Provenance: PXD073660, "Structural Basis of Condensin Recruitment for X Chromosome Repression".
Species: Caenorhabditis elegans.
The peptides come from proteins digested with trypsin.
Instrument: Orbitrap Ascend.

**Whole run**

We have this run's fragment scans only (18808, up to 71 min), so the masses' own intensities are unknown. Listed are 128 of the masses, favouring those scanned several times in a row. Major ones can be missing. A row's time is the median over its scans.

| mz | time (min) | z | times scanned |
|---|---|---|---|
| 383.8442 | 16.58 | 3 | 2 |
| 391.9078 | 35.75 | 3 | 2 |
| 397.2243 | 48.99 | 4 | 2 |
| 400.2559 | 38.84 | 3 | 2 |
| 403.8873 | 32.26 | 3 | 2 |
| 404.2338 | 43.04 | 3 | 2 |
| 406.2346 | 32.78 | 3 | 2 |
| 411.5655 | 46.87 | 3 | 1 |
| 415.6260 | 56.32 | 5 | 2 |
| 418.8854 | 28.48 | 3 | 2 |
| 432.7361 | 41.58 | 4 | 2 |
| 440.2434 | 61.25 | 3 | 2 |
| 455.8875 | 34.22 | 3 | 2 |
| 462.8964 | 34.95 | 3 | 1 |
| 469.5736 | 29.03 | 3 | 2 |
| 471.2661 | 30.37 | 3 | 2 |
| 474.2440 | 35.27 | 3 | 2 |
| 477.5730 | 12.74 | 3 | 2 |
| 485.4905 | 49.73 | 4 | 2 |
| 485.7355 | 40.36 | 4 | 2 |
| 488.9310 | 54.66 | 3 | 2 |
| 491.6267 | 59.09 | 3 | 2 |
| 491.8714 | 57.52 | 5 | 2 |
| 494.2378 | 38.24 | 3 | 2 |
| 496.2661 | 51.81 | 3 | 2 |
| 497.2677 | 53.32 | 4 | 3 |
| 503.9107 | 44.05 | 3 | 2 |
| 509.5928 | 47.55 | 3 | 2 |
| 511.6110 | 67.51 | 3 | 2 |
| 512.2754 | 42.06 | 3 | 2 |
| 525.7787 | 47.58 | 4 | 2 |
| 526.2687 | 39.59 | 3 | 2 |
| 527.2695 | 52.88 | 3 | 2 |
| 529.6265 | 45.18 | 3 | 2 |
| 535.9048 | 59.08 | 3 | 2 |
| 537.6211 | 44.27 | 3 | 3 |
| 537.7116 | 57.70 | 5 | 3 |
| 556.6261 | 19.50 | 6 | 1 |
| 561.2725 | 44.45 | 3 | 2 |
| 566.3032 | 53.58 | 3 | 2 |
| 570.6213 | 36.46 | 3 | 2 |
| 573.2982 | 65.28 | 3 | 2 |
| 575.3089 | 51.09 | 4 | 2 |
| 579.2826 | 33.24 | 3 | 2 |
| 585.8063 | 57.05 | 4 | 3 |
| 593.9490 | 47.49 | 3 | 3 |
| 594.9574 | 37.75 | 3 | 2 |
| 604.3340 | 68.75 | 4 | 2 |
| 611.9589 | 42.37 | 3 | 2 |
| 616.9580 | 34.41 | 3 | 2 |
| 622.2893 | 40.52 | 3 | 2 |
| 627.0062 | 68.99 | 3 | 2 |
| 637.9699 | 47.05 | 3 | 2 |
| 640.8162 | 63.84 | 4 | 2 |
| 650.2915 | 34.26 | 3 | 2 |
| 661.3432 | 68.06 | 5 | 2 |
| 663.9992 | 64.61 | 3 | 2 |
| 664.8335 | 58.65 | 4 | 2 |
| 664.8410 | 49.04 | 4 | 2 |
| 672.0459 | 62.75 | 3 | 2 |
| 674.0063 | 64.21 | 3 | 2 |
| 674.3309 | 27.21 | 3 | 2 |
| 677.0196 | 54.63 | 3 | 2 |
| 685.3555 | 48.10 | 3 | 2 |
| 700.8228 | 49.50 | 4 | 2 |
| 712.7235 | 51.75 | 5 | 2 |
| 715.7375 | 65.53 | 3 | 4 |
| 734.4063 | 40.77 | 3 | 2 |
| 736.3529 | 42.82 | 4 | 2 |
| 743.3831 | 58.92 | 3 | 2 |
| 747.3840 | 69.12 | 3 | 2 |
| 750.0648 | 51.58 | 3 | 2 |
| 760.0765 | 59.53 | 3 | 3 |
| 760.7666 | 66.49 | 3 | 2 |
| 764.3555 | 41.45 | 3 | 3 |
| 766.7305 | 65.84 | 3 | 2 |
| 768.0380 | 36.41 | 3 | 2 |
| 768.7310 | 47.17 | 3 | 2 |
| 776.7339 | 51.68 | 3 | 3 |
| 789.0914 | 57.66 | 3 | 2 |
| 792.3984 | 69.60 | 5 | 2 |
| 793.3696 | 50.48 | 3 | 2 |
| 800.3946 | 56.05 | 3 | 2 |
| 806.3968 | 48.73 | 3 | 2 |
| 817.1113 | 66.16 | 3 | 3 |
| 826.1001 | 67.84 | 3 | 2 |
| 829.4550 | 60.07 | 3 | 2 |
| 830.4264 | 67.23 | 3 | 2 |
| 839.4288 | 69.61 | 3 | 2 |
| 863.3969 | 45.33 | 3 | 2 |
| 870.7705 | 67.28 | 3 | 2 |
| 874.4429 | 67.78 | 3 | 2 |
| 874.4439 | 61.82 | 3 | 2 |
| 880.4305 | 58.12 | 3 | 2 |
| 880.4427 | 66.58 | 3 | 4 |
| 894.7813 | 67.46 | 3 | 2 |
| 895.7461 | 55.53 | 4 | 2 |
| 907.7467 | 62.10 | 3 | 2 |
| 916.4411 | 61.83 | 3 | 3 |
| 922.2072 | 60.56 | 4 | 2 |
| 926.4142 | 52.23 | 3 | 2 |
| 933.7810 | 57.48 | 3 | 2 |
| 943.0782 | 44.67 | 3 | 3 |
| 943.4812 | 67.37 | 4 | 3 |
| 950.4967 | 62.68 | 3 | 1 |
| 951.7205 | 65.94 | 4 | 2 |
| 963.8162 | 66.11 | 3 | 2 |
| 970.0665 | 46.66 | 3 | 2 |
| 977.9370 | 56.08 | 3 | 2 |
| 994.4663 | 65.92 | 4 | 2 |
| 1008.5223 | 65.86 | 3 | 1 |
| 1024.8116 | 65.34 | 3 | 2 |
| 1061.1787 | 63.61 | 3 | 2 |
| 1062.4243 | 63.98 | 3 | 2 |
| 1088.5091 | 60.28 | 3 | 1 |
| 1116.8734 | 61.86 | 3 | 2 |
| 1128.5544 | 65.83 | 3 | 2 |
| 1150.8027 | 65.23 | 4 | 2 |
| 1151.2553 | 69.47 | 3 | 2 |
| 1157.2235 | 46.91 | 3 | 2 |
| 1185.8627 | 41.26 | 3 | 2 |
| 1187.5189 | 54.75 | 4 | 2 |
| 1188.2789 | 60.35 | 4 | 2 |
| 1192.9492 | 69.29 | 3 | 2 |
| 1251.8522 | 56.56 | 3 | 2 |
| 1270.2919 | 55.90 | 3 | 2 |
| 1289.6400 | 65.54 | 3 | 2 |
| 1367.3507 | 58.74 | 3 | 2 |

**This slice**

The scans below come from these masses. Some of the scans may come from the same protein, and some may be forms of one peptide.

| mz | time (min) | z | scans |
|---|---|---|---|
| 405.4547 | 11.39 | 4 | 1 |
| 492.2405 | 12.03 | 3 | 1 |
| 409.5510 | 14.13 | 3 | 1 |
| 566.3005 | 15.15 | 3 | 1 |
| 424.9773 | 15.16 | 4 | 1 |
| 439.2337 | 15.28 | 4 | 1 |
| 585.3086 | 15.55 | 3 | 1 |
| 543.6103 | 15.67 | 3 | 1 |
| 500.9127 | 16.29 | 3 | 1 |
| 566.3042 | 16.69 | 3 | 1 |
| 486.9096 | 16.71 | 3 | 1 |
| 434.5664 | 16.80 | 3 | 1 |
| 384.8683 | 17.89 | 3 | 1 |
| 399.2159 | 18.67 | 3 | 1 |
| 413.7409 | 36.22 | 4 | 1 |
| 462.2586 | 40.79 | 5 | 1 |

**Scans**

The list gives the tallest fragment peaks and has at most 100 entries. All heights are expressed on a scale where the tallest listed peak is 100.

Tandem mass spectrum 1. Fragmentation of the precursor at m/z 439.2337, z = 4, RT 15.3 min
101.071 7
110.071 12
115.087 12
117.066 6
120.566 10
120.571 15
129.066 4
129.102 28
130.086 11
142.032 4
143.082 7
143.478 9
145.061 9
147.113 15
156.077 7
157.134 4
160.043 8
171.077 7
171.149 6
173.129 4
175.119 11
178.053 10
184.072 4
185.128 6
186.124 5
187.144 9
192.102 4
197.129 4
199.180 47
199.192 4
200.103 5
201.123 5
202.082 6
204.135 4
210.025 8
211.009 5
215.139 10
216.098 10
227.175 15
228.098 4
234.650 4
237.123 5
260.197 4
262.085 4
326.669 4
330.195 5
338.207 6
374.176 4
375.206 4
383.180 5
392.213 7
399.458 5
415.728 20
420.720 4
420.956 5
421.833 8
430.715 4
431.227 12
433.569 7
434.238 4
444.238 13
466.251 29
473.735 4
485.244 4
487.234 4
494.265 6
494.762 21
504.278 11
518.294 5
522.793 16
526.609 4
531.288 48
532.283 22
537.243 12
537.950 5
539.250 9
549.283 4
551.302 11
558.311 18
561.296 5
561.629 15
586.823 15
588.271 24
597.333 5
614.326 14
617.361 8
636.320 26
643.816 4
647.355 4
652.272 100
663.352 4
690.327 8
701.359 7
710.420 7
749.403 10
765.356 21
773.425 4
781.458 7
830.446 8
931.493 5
Peptide: (+57.02)-AAQEKHNHALEAHLK
Estimated confidence: less likely, 15%
Other contenders: AAQEKHNH(+57.02)ALEAHLK (less likely, 5%); AAQEKH(+57.02)NHALEAHLK (less likely, 5%); AAQEK(+57.02)HNHALEAHLK (less likely, 5%)
Positional isomers that this scan does not fully resolve.
Peaks accounted for, taking the likeliest candidate: 129.102: y1-H2O | 147.113: y1 | 110.071: imm(H) | 130.086: y1-NH3 | 710.420: y6 | 101.071: a1 | 781.458: y7 | 597.333: y5 | 200.103: b2 | 643.816: b11^2+ | 487.234: b8^2+ | 260.197: y2 | 234.650: y4^2+ | 129.066: b1

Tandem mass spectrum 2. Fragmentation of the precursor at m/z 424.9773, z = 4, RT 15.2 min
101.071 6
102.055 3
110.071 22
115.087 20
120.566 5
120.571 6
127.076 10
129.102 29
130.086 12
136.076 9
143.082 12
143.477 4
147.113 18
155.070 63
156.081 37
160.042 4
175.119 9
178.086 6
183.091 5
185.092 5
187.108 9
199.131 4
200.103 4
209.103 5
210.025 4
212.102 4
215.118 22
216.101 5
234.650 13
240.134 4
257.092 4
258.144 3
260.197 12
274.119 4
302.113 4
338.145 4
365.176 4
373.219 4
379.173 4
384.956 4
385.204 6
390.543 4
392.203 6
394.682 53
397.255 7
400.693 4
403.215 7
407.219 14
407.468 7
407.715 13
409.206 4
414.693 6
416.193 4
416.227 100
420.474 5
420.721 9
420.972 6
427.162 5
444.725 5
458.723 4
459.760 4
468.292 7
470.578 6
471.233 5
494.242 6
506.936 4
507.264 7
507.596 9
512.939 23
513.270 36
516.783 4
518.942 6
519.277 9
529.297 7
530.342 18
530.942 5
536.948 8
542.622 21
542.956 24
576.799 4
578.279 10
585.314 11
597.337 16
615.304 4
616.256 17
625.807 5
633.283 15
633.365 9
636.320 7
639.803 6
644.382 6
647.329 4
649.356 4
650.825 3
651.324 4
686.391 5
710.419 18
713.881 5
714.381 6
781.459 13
Peptide: AAQEKHNHALEAHLK
Estimated confidence: almost certain, 99%
Peaks accounted for: 129.102: y1-H2O | 542.956: y14^3+ isotope | 110.071: imm(H) | 542.622: y14^3+ | 115.087: a2 | 710.419: y6 | 147.113: y1 | 597.337: y5 | 407.219: y14^4+ | 407.715: y14^4+ 2nd isotope | 781.459: y7 | 234.650: y4^2+ | 143.082: b2 | 130.086: y1-NH3 | 260.197: y2 | 585.314: y10^2+ | 519.277: y13^3+ isotope | 420.721: parent-NH3^4+ | 468.292: y4 | 407.468: y14^4+ isotope | 397.255: y3 | 518.942: y13^3+ | 494.242: b9^2+ | 101.071: imm(Q) | 714.381: y12^2+ isotope | 420.972: parent-NH3^4+ isotope | 713.881: y12^2+ | 420.474: parent-H2O^4+ | 458.723: b8^2+ | 390.543: y10^3+ | 199.131: y3^2+ | 615.304: b11^2+ | 516.783: y9^2+ | 576.799: y10-NH3^2+ | 338.145: internal EAH | 651.324: b12^2+ isotope | 459.760: y8^2+ | 649.356: y11^2+ | 647.329: b6-H2O | 650.825: b12^2+ | 102.055: imm(E)

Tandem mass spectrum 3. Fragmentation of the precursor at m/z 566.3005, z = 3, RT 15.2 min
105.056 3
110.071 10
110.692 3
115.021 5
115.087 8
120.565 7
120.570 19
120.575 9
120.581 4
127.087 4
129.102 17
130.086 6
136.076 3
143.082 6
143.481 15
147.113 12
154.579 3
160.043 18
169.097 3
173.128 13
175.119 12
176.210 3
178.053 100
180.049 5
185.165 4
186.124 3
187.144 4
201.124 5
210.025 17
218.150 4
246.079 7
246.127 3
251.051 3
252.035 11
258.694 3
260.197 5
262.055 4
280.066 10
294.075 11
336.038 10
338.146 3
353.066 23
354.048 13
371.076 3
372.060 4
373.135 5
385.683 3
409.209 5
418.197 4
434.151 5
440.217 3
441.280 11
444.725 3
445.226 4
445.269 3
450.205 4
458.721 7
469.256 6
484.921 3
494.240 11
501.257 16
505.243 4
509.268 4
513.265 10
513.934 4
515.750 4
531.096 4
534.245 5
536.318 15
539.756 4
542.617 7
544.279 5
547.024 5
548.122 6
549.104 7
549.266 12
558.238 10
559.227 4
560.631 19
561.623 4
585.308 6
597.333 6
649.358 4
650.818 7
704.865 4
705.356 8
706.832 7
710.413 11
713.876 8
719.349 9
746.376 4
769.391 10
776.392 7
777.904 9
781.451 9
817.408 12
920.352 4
The same neutral mass as scan 2, at another charge and at about the same time. The peaks in common include scan 2's y2, y5, y6, y7, y10^2+, y11^2+, y12^2+ and y14^3+.
Peptide: AAQEKHNHALEAHLK
Estimated confidence: almost certain, 99%
Peaks accounted for: 560.631: parent-NH3^3+ | 129.102: y1-H2O | 147.113: y1 | 494.240: b9^2+ | 710.413: y6 | 110.071: imm(H) | 769.391: y13-NH3^2+ | 781.451: y7 | 719.349: b13^2+ | 777.904: y13^2+ | 705.356: y12-NH3^2+ | 713.876: y12^2+ | 115.087: a2 | 542.617: y14^3+ | 650.818: b12^2+ | 458.721: b8^2+ | 585.308: y10^2+ | 143.082: b2 | 597.333: y5 | 130.086: y1-NH3 | 260.197: y2 | 450.205: b8-NH3^2+ | 704.865: y12-H2O^2+ | 649.358: y11^2+ | 338.146: internal EAH

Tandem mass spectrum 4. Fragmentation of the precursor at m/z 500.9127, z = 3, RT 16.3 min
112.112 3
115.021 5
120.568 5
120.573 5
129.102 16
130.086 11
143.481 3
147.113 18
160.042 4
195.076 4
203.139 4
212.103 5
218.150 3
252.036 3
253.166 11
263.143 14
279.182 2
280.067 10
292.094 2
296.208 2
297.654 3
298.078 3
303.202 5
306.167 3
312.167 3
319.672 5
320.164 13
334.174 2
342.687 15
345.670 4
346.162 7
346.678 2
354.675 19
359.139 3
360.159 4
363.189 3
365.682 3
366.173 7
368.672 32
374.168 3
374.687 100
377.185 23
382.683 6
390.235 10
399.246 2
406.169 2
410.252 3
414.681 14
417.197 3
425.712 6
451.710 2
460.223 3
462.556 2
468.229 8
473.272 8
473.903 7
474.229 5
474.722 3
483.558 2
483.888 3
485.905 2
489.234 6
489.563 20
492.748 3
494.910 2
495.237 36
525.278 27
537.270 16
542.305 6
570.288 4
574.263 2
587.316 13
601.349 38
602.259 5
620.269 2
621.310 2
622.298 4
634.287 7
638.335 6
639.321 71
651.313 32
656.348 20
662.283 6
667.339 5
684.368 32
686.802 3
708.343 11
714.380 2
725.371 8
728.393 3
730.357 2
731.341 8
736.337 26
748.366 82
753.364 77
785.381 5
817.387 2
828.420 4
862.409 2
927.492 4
Peptide: (+26.02)-IRNDNNPNM(+15.99)SGVK
Estimated confidence: highly likely, 85%
Peaks accounted for: 374.687: y7^2+ | 748.366: y7 | 753.364: b6 | 639.321: b5 | 495.237: parent-NH3^3+ | 684.368: y7-CH4SO | 651.313: y6 | 368.672: b6-NH3^2+ | 525.278: b4 | 736.337: b6-NH3 | 377.185: b6^2+ | 147.113: y1 | 537.270: y5 | 129.102: y1-H2O | 342.687: y7-CH4SO^2+ | 263.143: b4^2+ | 587.316: y6-CH4SO | 320.164: b5^2+ | 130.086: y1-NH3 | 390.235: y4 | 731.341: y7-NH3 | 725.371: a6 | 473.272: y5-CH4SO | 366.173: y7-NH3^2+ | 634.287: y6-NH3 | 425.712: b7^2+ | 303.202: y3 | 212.103: internal NP | 602.259: internal PNM(+15.99)SGV | 622.298: b5-NH3 | 112.112: a1 | 410.252: b3 | 365.682: y7-H2O^2+ | 359.139: internal PNM(+15.99) | 417.197: b7-NH3^2+ | 621.310: b5-H2O | 862.409: y8 | 279.182: b2-NH3 | 730.357: y7-H2O | 292.094: internal M(+15.99)SG | 296.208: b2 | 494.910: parent-H2O^3+

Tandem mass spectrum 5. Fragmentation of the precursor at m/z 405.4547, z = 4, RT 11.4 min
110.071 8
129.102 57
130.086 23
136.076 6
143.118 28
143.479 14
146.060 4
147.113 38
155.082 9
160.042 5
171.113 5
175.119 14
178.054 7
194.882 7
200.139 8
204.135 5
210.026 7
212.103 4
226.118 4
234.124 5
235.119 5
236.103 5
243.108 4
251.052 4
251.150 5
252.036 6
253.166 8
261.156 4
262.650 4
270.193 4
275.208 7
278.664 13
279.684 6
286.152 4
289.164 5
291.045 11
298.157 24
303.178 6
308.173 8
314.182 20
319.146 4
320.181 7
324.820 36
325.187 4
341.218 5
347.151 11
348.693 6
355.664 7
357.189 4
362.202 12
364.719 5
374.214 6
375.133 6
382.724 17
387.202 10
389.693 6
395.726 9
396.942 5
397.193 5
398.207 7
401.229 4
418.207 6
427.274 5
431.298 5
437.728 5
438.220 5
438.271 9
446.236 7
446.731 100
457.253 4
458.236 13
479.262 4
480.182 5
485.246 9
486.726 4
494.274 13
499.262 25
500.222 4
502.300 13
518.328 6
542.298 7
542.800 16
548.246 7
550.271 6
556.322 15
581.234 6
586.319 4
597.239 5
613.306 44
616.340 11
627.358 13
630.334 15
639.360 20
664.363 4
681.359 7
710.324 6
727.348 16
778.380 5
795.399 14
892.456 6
Peptide: IRNDNNPNM(+31.99)SGVKK
Estimated confidence: highly likely, 90%
Peaks accounted for: 446.731: y8^2+ | 129.102: y1-H2O | 613.306: b5 | 147.113: y1 | 499.262: b4 | 298.157: y8^3+ | 130.086: y1-NH3 | 727.348: b6 | 795.399: y7 | 253.166: b2-NH3 | 275.208: y2 | 355.664: b6-NH3^2+ | 681.359: y6 | 398.207: y7^2+ | 389.693: y7-NH3^2+ | 710.324: b6-NH3 | 375.133: internal PNM(+31.99) | 518.328: y5 | 892.456: y8 | 437.728: y8-H2O^2+ | 438.220: y8-NH3^2+ | 778.380: y7-NH3 | 431.298: y4 | 270.193: b2 | 500.222: internal RNDN

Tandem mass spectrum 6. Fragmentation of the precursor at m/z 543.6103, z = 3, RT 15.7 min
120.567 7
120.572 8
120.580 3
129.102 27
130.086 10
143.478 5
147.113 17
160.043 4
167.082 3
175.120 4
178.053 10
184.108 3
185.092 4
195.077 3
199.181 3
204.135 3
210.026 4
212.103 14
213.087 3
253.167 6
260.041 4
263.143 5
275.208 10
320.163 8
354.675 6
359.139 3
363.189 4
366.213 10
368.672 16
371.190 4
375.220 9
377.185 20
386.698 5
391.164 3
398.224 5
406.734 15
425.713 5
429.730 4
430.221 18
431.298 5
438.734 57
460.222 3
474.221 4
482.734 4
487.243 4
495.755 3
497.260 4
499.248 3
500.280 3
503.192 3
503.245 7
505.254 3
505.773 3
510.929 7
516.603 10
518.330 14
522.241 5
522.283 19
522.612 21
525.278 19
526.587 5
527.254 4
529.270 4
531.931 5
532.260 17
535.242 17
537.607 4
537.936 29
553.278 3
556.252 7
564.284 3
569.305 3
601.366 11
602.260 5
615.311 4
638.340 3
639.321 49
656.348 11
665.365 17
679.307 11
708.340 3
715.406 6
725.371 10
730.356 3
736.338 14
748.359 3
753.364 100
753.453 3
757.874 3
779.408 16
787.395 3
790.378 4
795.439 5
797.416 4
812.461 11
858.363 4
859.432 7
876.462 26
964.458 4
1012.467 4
Compared with scan 4, the neutral mass is about 128.09 Da heavier. Shared peaks include that scan's b4, b4^2+, b5, b5^2+, b6, b6^2+, b7^2+ and y1. Moved by the same mass: that scan's y3 to 431.298 (y4 here), y4 to 518.330 (y5 here), y5 to 665.365 (y6 here), y6 to 779.408 (y7 here), y7 to 876.462 (y8 here).
Peptide: (+26.02)-IRNDNNPNM(+15.99)SGVKK
Estimated confidence: about even, 50%
Peaks accounted for: 753.364: b6 | 438.734: y8^2+ | 639.321: b5 | 537.936: parent-NH3^3+ | 129.102: y1-H2O | 876.462: y8 | 377.185: b6^2+ | 525.278: b4 | 430.221: y8-NH3^2+ | 147.113: y1 | 665.365: y6 | 779.408: y7 | 368.672: b6-NH3^2+ | 406.734: y8-CH4SO^2+ | 736.338: b6-NH3 | 518.330: y5 | 212.103: internal NP | 601.366: y6-CH4SO | 812.461: y8-CH4SO | 130.086: y1-NH3 | 275.208: y2 | 725.371: a6 | 320.163: b5^2+ | 556.252: b9^2+ | 859.432: y8-NH3 | 715.406: y7-CH4SO | 602.260: internal PNM(+15.99)SGV | 425.713: b7^2+ | 431.298: y4 | 263.143: b4^2+ | 537.607: parent-H2O^3+ | 474.221: b8-NH3^2+ | 429.730: y8-H2O^2+ | 482.734: b8^2+ | 487.243: y9-NH3^2+ | 964.458: b8 | 359.139: internal PNM(+15.99) | 391.164: internal M(+15.99)SGV | 495.755: y9^2+ | 503.192: internal PNM(+15.99)SG | 184.108: internal NP-CO

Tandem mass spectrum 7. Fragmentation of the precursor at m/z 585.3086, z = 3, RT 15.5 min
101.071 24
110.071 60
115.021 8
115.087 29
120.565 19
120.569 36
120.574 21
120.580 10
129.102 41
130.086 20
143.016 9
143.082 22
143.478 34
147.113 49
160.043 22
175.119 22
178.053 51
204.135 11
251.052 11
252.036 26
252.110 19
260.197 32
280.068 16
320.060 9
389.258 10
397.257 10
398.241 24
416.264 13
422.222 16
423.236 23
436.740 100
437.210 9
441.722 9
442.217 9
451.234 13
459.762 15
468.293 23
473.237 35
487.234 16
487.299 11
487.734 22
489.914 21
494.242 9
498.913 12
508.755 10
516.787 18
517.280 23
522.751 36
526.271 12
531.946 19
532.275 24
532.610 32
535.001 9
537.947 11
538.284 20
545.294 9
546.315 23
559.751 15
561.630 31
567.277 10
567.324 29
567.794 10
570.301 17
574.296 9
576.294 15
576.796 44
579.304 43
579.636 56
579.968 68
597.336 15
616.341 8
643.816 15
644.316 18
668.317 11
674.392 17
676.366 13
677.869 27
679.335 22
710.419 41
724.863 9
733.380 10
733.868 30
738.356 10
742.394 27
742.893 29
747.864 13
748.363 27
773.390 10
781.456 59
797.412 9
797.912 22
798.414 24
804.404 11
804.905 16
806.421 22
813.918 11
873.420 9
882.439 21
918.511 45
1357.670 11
Peptide: AAQEKH(+57.02)NHALEAHLK
Estimated confidence: less likely, 35%
Other contenders: AAQEK(+57.02)HNHALEAHLK (less likely, 35%)
Positional isomers that this scan does not fully resolve.
Peaks accounted for, taking the likeliest candidate: 579.968: parent-NH3^3+ isotope | 110.071: imm(H) | 781.456: y7 | 579.636: parent-NH3^3+ | 147.113: y1 | 918.511: y8 | 129.102: y1-H2O | 710.419: y6 | 522.751: b9^2+ | 260.197: y2 | 561.630: y14^3+ | 115.087: a2 | 742.893: y12^2+ isotope | 677.869: y11^2+ | 742.394: y12^2+ | 798.414: y13-NH3^2+ isotope | 101.071: imm(Q) | 468.293: y4 | 806.421: y13^2+ | 797.912: y13-NH3^2+ | 143.082: b2 | 679.335: b12^2+ | 538.284: y13^3+ isotope | 130.086: y1-NH3 | 516.787: y9^2+ | 644.316: b11^2+ isotope | 804.905: b14^2+ isotope | 487.234: b8^2+ | 643.816: b11^2+ | 459.762: y8^2+ | 597.336: y5 | 747.864: b13^2+ | 537.947: y13^3+ | 1357.670: b12 | 804.404: b14^2+ | 733.380: y12-H2O^2+ | 397.257: y3 | 797.412: y13-H2O^2+

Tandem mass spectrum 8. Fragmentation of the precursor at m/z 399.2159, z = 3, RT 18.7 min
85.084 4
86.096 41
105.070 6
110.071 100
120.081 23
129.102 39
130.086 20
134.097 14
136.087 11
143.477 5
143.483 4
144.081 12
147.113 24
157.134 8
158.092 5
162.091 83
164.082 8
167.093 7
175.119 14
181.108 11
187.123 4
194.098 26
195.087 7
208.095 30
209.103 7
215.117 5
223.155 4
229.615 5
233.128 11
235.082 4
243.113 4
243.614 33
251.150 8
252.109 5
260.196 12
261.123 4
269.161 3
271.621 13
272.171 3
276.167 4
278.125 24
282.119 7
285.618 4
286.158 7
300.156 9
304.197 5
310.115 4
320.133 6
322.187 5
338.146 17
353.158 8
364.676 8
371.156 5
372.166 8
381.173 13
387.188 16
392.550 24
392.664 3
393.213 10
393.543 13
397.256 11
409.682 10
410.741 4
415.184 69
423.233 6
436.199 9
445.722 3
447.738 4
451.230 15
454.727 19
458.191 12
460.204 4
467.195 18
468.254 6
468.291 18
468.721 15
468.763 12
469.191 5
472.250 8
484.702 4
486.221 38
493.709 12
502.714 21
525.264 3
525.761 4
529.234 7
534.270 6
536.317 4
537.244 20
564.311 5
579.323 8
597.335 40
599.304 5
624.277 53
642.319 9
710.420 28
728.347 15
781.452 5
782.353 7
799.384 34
Against scan 3, the neutral mass is about 501.25 Da lighter. The peaks in common include that scan's y1, y2, y5, y6 and y7. Moved by the same mass, divided by the ion's charge: that scan's b8^2+ to 208.095 (b3^2+ here), b9^2+ to 243.614 (b4^2+ here), b13^2+ to 468.721 (b8^2+ here).
Peptide: (+26.02)-HNHALEAHLK
Estimated confidence: highly likely, 85%
Peaks accounted for: 110.071: imm(H) | 415.184: b3 | 86.096: imm(L/I) | 597.335: y5 | 129.102: y1-H2O | 486.221: b4 | 799.384: b7 | 243.614: b4^2+ | 208.095: b3^2+ | 710.420: y6 | 147.113: y1 | 278.125: b2 | 130.086: y1-NH3 | 468.291: y4 | 338.146: internal EAH | 387.188: a3 | 451.230: internal HALE | 728.347: b6 | 468.721: b8^2+ | 393.543: parent-NH3^3+ | 260.196: y2 | 181.108: internal HA-CO | 397.256: y3 | 136.087: a1 | 393.213: parent-H2O^3+ | 300.156: b5^2+ | 164.082: b1 | 251.150: internal HL | 579.323: y5-H2O | 364.676: b6^2+ | 209.103: internal HA | 782.353: b7-NH3 | 320.133: internal EAH-H2O | 252.109: internal NH | 599.304: b5 | 781.452: y7 | 469.191: b4-NH3 | 322.187: internal HAL | 525.761: b9^2+ isotope | 223.155: internal HL-CO | 525.264: b9^2+

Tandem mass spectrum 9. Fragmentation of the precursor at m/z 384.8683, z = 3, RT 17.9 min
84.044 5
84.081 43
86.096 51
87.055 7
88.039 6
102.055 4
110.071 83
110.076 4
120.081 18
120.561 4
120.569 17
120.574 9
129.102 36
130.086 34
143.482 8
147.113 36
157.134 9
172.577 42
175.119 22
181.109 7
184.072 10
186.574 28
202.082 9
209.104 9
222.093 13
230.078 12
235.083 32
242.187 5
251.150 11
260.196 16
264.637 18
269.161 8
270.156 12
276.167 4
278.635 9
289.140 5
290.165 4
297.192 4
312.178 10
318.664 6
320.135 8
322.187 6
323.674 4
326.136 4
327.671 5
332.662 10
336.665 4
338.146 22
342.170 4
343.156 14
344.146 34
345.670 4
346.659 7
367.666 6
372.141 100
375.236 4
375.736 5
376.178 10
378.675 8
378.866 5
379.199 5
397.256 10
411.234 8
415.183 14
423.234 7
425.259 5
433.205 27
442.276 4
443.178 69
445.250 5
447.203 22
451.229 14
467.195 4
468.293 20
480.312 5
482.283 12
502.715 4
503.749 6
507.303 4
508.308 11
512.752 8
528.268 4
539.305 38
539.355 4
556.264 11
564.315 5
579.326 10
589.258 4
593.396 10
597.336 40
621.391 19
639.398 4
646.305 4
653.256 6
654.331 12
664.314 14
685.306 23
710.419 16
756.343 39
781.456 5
Compared with scan 8, this peptide measures about 43.04 Da lighter. Shared peaks include that scan's y1, y2, y3, y4, y5, y6 and y7. Shifted by that mass, divided by the ion's charge: that scan's b2 to 235.083, b3 to 372.141, b3^2+ to 186.574, b4 to 443.178, b4^2+ to 222.093.
Peptide: HN(-17.03)HALEAHLK
Estimated confidence: more likely than not, 75%
Peaks accounted for: 372.141: b3 | 110.071: imm(H) | 443.178: b4 | 86.096: imm(L/I) | 84.081: imm(K-NH3) | 597.336: y5 | 756.343: b7 | 147.113: y1 | 129.102: y1-H2O | 344.146: a3 | 130.086: y1-NH3 | 235.083: b2 | 186.574: b3^2+ | 685.306: b6 | 338.146: internal EAH | 447.203: b8^2+ | 468.293: y4 | 260.196: y2 | 710.419: y6 | 343.156: b6^2+ | 415.183: a4 | 451.229: internal HALE | 222.093: b4^2+ | 251.150: internal HL | 556.264: b5 | 397.256: y3 | 579.326: y5-H2O | 209.104: internal HA | 278.635: b5^2+ | 378.675: b7^2+ | 320.135: internal EAH-H2O | 181.109: internal HA-CO | 322.187: internal HAL | 503.749: b9^2+ | 242.187: y2-H2O | 379.199: parent-H2O^3+ isotope | 781.456: y7 | 378.866: parent-H2O^3+ | 84.044: imm(E-H2O) | 290.165: y5-H2O^2+ | 528.268: a5 | 102.055: imm(E)

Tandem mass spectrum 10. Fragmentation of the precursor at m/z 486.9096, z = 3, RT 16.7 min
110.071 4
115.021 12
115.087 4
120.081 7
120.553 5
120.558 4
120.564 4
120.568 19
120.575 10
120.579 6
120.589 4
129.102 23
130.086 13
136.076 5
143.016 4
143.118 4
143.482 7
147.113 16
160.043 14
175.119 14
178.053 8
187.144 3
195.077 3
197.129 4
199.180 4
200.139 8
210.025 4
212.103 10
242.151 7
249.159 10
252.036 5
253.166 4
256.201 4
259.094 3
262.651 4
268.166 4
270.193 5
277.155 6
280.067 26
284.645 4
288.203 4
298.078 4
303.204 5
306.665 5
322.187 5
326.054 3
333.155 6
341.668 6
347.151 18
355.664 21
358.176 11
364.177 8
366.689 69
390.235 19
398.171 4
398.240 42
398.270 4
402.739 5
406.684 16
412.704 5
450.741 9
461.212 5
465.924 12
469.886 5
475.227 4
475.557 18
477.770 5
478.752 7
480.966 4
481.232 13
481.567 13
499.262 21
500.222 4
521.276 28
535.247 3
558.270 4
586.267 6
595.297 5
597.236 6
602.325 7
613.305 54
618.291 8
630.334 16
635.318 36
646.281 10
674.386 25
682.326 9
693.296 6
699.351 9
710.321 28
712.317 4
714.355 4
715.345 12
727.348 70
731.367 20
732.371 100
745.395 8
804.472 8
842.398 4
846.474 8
Relative to scan 4, the neutral mass is about 42.01 Da lighter. Shared peaks include scan 4's y1, y3 and y4.
Peptide: IRNDNNPNMSGVK
Estimated confidence: almost certain, 99%
Peaks accounted for: 732.371: y7 | 727.348: b6 | 366.689: y7^2+ | 613.305: b5 | 635.318: y6 | 710.321: b6-NH3 | 521.276: y5 | 129.102: y1-H2O | 355.664: b6-NH3^2+ | 499.262: b4 | 390.235: y4 | 147.113: y1 | 481.567: parent-NH3^3+ isotope | 481.232: parent-NH3^3+ | 130.086: y1-NH3 | 715.345: y7-NH3 | 358.176: y7-NH3^2+ | 212.103: internal NP | 699.351: a6 | 364.177: b6^2+ | 618.291: y6-NH3 | 586.267: y11-H2O^2+ | 461.212: b8-NH3^2+ | 303.204: y3 | 412.704: b7^2+ | 270.193: b2 | 595.297: b5-H2O | 253.166: b2-NH3 | 500.222: internal RNDN | 714.355: y7-H2O | 535.247: b9^2+

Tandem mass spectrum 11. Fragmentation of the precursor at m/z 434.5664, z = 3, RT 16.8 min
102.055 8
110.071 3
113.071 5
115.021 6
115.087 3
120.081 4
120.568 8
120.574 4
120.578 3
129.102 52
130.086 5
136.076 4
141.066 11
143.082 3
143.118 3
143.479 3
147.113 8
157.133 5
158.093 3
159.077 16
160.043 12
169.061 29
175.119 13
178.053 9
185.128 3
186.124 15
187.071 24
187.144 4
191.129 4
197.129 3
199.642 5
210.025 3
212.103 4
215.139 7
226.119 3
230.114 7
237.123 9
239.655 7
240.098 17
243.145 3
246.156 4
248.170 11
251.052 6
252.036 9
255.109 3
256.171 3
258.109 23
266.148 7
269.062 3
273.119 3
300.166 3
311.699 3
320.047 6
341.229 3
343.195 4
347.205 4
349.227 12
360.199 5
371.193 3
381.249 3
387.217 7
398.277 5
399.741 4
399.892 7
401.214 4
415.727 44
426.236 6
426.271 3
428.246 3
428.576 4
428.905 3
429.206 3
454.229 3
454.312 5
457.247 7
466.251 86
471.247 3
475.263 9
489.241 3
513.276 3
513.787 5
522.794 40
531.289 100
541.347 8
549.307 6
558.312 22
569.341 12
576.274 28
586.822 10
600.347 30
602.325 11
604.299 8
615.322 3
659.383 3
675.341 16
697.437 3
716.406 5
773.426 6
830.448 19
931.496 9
Peptide: (+42.01)-SGALTGGGKPTTGR
Estimated confidence: more likely than not, 75%
Peaks accounted for: 531.289: y5 | 466.251: y10^2+ | 415.727: y9^2+ | 522.794: y11^2+ | 169.061: b2-H2O | 187.071: b2 | 258.109: b3 | 558.312: y12^2+ | 830.448: y9 | 240.098: b3-H2O | 159.077: a2 | 186.124: internal GK | 175.119: y1 | 586.822: y13^2+ | 931.496: y10 | 102.055: a1 | 387.217: y8^2+ | 230.114: a3 | 457.247: y10-H2O^2+ | 215.139: internal LT | 266.148: y5^2+ | 773.426: y8 | 549.307: y12-H2O^2+ | 716.406: y7 | 157.133: internal AL-CO | 513.787: y11-H2O^2+ | 343.195: a4 | 187.144: internal LT-CO | 300.166: internal GGGK | 273.119: internal TGGG | 158.093: y1-NH3 | 185.128: internal AL | 243.145: internal GGK | 513.276: y5-H2O | 659.383: y6 | 197.129: internal LT-H2O | 454.229: b5-H2O | 371.193: b4

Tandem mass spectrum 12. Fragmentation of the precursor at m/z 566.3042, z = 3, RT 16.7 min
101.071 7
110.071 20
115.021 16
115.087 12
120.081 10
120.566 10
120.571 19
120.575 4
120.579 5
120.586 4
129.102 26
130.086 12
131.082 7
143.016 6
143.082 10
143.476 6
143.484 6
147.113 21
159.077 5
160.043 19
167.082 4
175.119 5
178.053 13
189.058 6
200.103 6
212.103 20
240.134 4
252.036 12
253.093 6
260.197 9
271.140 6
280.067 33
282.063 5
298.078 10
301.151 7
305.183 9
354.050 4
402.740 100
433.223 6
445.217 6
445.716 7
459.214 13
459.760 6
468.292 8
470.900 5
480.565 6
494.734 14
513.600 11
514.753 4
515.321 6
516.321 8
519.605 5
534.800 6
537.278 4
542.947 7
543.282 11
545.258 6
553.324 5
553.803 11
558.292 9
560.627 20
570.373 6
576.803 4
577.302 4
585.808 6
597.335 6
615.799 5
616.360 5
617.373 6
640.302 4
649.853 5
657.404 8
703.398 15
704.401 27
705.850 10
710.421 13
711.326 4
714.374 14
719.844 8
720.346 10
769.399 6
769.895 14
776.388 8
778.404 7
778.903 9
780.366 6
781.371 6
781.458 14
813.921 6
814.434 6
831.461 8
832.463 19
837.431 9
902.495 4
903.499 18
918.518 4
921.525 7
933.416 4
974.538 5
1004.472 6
The same neutral mass as scan 2, in a different charge state, but 2 min later. Shared peaks include scan 2's b2, y1, y2, y4, y5, y6, y7 and y8^2+.
Peptide: AAQEKHNHALEAHLK
Estimated confidence: highly likely, 90%
Peaks accounted for: 129.102: y1-H2O | 147.113: y1 | 560.627: parent-NH3^3+ | 110.071: imm(H) | 781.458: y7 | 710.421: y6 | 130.086: y1-NH3 | 115.087: a2 | 143.082: b2 | 260.197: y2 | 468.292: y4 | 101.071: imm(Q) | 769.399: y13-NH3^2+ | 271.140: b3 | 459.760: y8^2+ | 597.335: y5 | 577.302: y10-NH3^2+ isotope | 918.518: y8 | 576.803: y10-NH3^2+

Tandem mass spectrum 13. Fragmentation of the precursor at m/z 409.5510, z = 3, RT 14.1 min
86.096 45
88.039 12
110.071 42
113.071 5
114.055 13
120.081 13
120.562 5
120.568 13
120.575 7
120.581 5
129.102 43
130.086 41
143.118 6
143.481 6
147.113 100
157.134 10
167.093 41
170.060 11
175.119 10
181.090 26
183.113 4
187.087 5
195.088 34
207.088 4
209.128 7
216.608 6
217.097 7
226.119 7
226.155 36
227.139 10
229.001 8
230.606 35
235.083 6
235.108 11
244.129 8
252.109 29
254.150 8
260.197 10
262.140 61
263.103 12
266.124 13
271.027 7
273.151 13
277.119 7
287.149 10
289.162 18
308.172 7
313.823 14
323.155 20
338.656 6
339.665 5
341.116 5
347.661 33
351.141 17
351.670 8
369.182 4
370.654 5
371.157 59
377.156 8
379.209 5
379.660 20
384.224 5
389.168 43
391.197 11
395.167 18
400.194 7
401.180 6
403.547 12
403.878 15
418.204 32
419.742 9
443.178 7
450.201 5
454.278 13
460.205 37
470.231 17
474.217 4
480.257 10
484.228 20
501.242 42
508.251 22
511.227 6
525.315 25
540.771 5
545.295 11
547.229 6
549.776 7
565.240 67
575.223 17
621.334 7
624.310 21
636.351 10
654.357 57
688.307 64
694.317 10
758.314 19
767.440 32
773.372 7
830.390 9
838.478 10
Relative to scan 8, this peptide measures about 31.01 Da heavier. The peaks in common include that scan's y1 and y2. Shifted by that mass, divided by the ion's charge: that scan's b8^2+ to 484.228, b9^2+ to 540.771.
Peptide: HNHALEAH(+57.02)LK
Estimated confidence: highly likely, 90%
Peaks accounted for: 147.113: y1 | 371.157: b3-H2O | 654.357: y5 | 86.096: imm(L/I) | 129.102: y1-H2O | 389.168: b3 | 110.071: imm(H) | 130.086: y1-NH3 | 460.205: b4 | 230.606: b4^2+ | 195.088: b3^2+ | 767.440: y6 | 252.109: b2 | 525.315: y4 | 508.251: internal LEAH(+57.02) | 484.228: b8^2+ | 395.167: internal EAH(+57.02) | 403.878: parent-NH3^3+ | 454.278: y3 | 266.124: internal AH(+57.02) | 403.547: parent-H2O^3+ | 545.295: y9^2+ | 287.149: b5^2+ | 636.351: y5-H2O | 260.197: y2 | 838.478: y7 | 419.742: y7^2+ | 351.670: b6^2+ | 377.156: internal EAH(+57.02)-H2O | 308.172: internal H(+57.02)L | 443.178: b4-NH3 | 773.372: b7 | 235.083: b2-NH3 | 379.209: internal AH(+57.02)L | 540.771: b9^2+ | 384.224: y6^2+

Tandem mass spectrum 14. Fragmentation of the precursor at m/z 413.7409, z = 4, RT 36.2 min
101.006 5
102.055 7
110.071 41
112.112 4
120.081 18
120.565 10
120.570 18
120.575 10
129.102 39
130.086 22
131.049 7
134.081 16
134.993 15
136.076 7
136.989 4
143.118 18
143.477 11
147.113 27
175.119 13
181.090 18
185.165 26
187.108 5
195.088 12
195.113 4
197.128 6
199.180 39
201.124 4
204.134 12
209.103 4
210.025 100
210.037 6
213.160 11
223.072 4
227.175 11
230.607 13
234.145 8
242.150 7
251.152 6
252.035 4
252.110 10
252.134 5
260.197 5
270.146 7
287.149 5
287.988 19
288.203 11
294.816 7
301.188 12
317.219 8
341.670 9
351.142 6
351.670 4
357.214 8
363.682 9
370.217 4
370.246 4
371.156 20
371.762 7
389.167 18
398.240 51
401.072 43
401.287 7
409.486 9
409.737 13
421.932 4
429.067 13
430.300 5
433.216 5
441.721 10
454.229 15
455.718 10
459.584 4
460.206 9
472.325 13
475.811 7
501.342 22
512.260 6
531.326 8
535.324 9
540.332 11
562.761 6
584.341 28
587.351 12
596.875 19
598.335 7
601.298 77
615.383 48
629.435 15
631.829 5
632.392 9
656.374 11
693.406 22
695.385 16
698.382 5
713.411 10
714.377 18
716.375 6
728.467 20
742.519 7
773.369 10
Relative to scan 13, this peptide measures about 425.30 Da heavier. The peaks in common include that scan's b3^2+, b4, b4^2+, b5^2+, b6^2+, b7, y1 and y2. Moved by the same mass, divided by the ion's charge: scan 13's y6^2+ to 596.875 (y10^2+ here), y7^2+ to 632.392 (y11^2+ here).
Peptide: HNHALEAHLKLQLK
Estimated confidence: almost certain, 99%
Peaks accounted for: 110.071: imm(H) | 129.102: y1-H2O | 147.113: y1 | 501.342: y4 | 130.086: y1-NH3 | 371.156: b3-H2O | 596.875: y10^2+ | 389.167: b3 | 629.435: y5 | 230.607: b4^2+ | 409.737: parent-NH3^4+ isotope | 195.088: b3^2+ | 540.332: y9^2+ | 455.718: b8^2+ | 252.110: b2 | 773.369: b7 | 409.486: parent-NH3^4+ | 632.392: y11^2+ | 460.206: b4 | 531.326: y9-H2O^2+ | 475.811: y8^2+ | 102.055: imm(E) | 742.519: y6 | 371.762: y6^2+ | 512.260: b9^2+ | 260.197: y2 | 287.149: b5^2+ | 421.932: y11^3+ | 370.246: y3-H2O | 351.670: b6^2+

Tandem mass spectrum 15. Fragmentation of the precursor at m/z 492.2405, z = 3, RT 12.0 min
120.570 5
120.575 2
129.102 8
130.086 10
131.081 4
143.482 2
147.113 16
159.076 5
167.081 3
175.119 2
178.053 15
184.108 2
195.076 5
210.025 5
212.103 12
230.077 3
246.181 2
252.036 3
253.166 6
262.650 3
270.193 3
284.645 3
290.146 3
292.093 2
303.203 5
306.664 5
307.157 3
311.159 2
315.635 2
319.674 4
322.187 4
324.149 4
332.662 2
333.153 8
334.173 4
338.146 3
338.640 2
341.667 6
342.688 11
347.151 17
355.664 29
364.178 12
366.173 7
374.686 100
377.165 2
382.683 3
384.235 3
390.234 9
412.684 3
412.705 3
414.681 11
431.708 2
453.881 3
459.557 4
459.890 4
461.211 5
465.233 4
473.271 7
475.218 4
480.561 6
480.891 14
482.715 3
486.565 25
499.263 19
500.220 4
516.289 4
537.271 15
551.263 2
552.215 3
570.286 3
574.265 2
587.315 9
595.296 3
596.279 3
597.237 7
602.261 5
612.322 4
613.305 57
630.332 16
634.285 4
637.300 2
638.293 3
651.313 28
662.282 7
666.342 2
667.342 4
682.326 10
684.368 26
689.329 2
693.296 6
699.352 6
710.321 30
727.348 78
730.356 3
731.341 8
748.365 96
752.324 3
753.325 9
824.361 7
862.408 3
Relative to scan 10, this peptide measures about 15.99 Da heavier. The peaks in common include scan 10's b4, b5, b6, b6^2+, b7^2+, y1, y3 and y4. Shifted by that mass, divided by the ion's charge: that scan's y5 to 537.271, y6 to 651.313, y7 to 748.365, y7^2+ to 374.686.
Peptide: IRNDNNPNM(+15.99)SGVK
Estimated confidence: almost certain, 99%
Peaks accounted for: 374.686: y7^2+ | 748.365: y7 | 727.348: b6 | 613.305: b5 | 710.321: b6-NH3 | 355.664: b6-NH3^2+ | 651.313: y6 | 684.368: y7-CH4SO | 486.565: parent-NH3^3+ | 499.263: b4 | 147.113: y1 | 537.271: y5 | 212.103: internal NP | 364.178: b6^2+ | 342.688: y7-CH4SO^2+ | 130.086: y1-NH3 | 390.234: y4 | 587.315: y6-CH4SO | 129.102: y1-H2O | 731.341: y7-NH3 | 366.173: y7-NH3^2+ | 473.271: y5-CH4SO | 699.352: a6 | 253.166: b2-NH3 | 303.203: y3 | 602.261: internal PNM(+15.99)SGV | 461.211: b8-NH3^2+ | 500.220: internal RNDN | 634.285: y6-NH3 | 730.356: y7-H2O | 270.193: b2 | 230.077: internal ND | 596.279: b5-NH3 | 384.235: b3 | 862.408: y8 | 412.705: b7^2+ | 595.296: b5-H2O | 307.157: b5^2+ | 246.181: y2 | 184.108: b3-NH3^2+ | 431.708: y8^2+

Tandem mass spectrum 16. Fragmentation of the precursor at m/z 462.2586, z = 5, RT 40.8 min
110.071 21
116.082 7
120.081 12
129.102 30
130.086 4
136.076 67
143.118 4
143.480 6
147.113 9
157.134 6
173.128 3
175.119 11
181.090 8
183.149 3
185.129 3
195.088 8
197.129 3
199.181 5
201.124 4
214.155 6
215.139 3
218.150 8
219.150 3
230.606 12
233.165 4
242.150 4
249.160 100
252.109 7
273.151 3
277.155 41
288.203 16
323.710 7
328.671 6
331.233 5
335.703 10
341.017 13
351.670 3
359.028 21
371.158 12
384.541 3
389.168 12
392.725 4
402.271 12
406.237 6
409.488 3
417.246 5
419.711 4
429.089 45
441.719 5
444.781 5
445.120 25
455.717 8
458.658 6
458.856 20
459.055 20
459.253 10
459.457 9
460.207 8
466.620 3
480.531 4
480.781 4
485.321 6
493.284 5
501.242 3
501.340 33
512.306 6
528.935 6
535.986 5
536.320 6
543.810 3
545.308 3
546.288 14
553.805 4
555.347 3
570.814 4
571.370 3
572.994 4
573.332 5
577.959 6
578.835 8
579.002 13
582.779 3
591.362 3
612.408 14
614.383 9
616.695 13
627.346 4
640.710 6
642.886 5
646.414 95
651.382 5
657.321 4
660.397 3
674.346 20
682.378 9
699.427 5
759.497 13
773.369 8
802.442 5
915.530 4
Compared with scan 14, the neutral mass is about 655.32 Da heavier. The peaks in common include scan 14's b2, b3, b3^2+, b4, b4^2+, b6^2+, b7 and b8^2+. Shifted by that mass, divided by the ion's charge: scan 14's y1 to 802.442 (y6 here), y2 to 915.530 (y7 here), y6^2+ to 699.427 (y11^2+ here).
Peptide: HNHALEAHLKLQLKQEEIR
Estimated confidence: almost certain, 99%
Peaks accounted for: 110.071: imm(H) | 674.346: y5 | 458.856: parent-NH3^5+ | 459.055: parent-NH3^5+ isotope | 288.203: y2 | 546.288: y4 | 616.695: y15^3+ | 579.002: y14^3+ | 371.158: b3-H2O | 389.168: b3 | 230.606: b4^2+ | 175.119: y1 | 459.253: parent-NH3^5+ 2nd isotope | 459.457: parent-NH3^5+ 3rd isotope | 460.207: b4 | 578.835: y9^2+ | 195.088: b3^2+ | 773.369: b7 | 455.717: b8^2+ | 252.109: b2 | 458.658: parent-H2O^5+ | 536.320: y13^3+ isotope | 328.671: y5-H2O^2+ | 512.306: y12^3+ | 642.886: y10^2+ | 417.246: y3 | 802.442: y6 | 535.986: y13^3+ | 699.427: y11^2+ | 915.530: y7 | 657.321: y5-NH3 | 351.670: b6^2+ | 384.541: b10^3+ | 466.620: y11^3+

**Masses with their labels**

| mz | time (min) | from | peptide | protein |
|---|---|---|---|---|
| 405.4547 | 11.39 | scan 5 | IRNDNNPNM(+31.99)SGVKK | dpy-27 |
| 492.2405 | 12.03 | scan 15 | IRNDNNPNM(+15.99)SGVK | dpy-27 |
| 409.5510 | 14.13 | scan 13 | HNHALEAH(+57.02)LK | dpy-27 |
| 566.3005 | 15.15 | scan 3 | AAQEKHNHALEAHLK | dpy-27 |
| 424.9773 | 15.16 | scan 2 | AAQEKHNHALEAHLK | dpy-27 |
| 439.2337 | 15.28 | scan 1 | (+57.02)-AAQEKHNHALEAHLK (only a guess) | dpy-27, if the peptide is right |
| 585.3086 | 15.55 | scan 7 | AAQEKH(+57.02)NHALEAHLK (only a guess) | dpy-27, if the peptide is right |
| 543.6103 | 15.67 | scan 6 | (+26.02)-IRNDNNPNM(+15.99)SGVKK (uncertain) | dpy-27, if the peptide is right |
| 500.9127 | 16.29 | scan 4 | (+26.02)-IRNDNNPNM(+15.99)SGVK | dpy-27 |
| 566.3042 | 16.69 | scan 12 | AAQEKHNHALEAHLK | dpy-27 |
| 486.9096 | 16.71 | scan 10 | IRNDNNPNMSGVK | dpy-27 |
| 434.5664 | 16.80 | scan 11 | (+42.01)-SGALTGGGKPTTGR (uncertain) | dpy-27, if the peptide is right |
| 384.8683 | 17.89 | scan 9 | HN(-17.03)HALEAHLK (uncertain) | dpy-27, if the peptide is right |
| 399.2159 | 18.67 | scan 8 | (+26.02)-HNHALEAHLK | dpy-27 |
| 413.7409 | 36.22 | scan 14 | HNHALEAHLKLQLK | dpy-27 |
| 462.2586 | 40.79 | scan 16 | HNHALEAHLKLQLKQEEIR | dpy-27 |

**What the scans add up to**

- Scans 2, 3, 4, 5, 8, 10, 12, 13, 14, 15 and 16: 6 peptides of Chromosome condensation protein dpy-27 (dpy-27, P48996). These scans cover residues 771-784 and 792-815 of its 1469 residues. Scans 1, 6, 7, 9 and 11 may belong here too.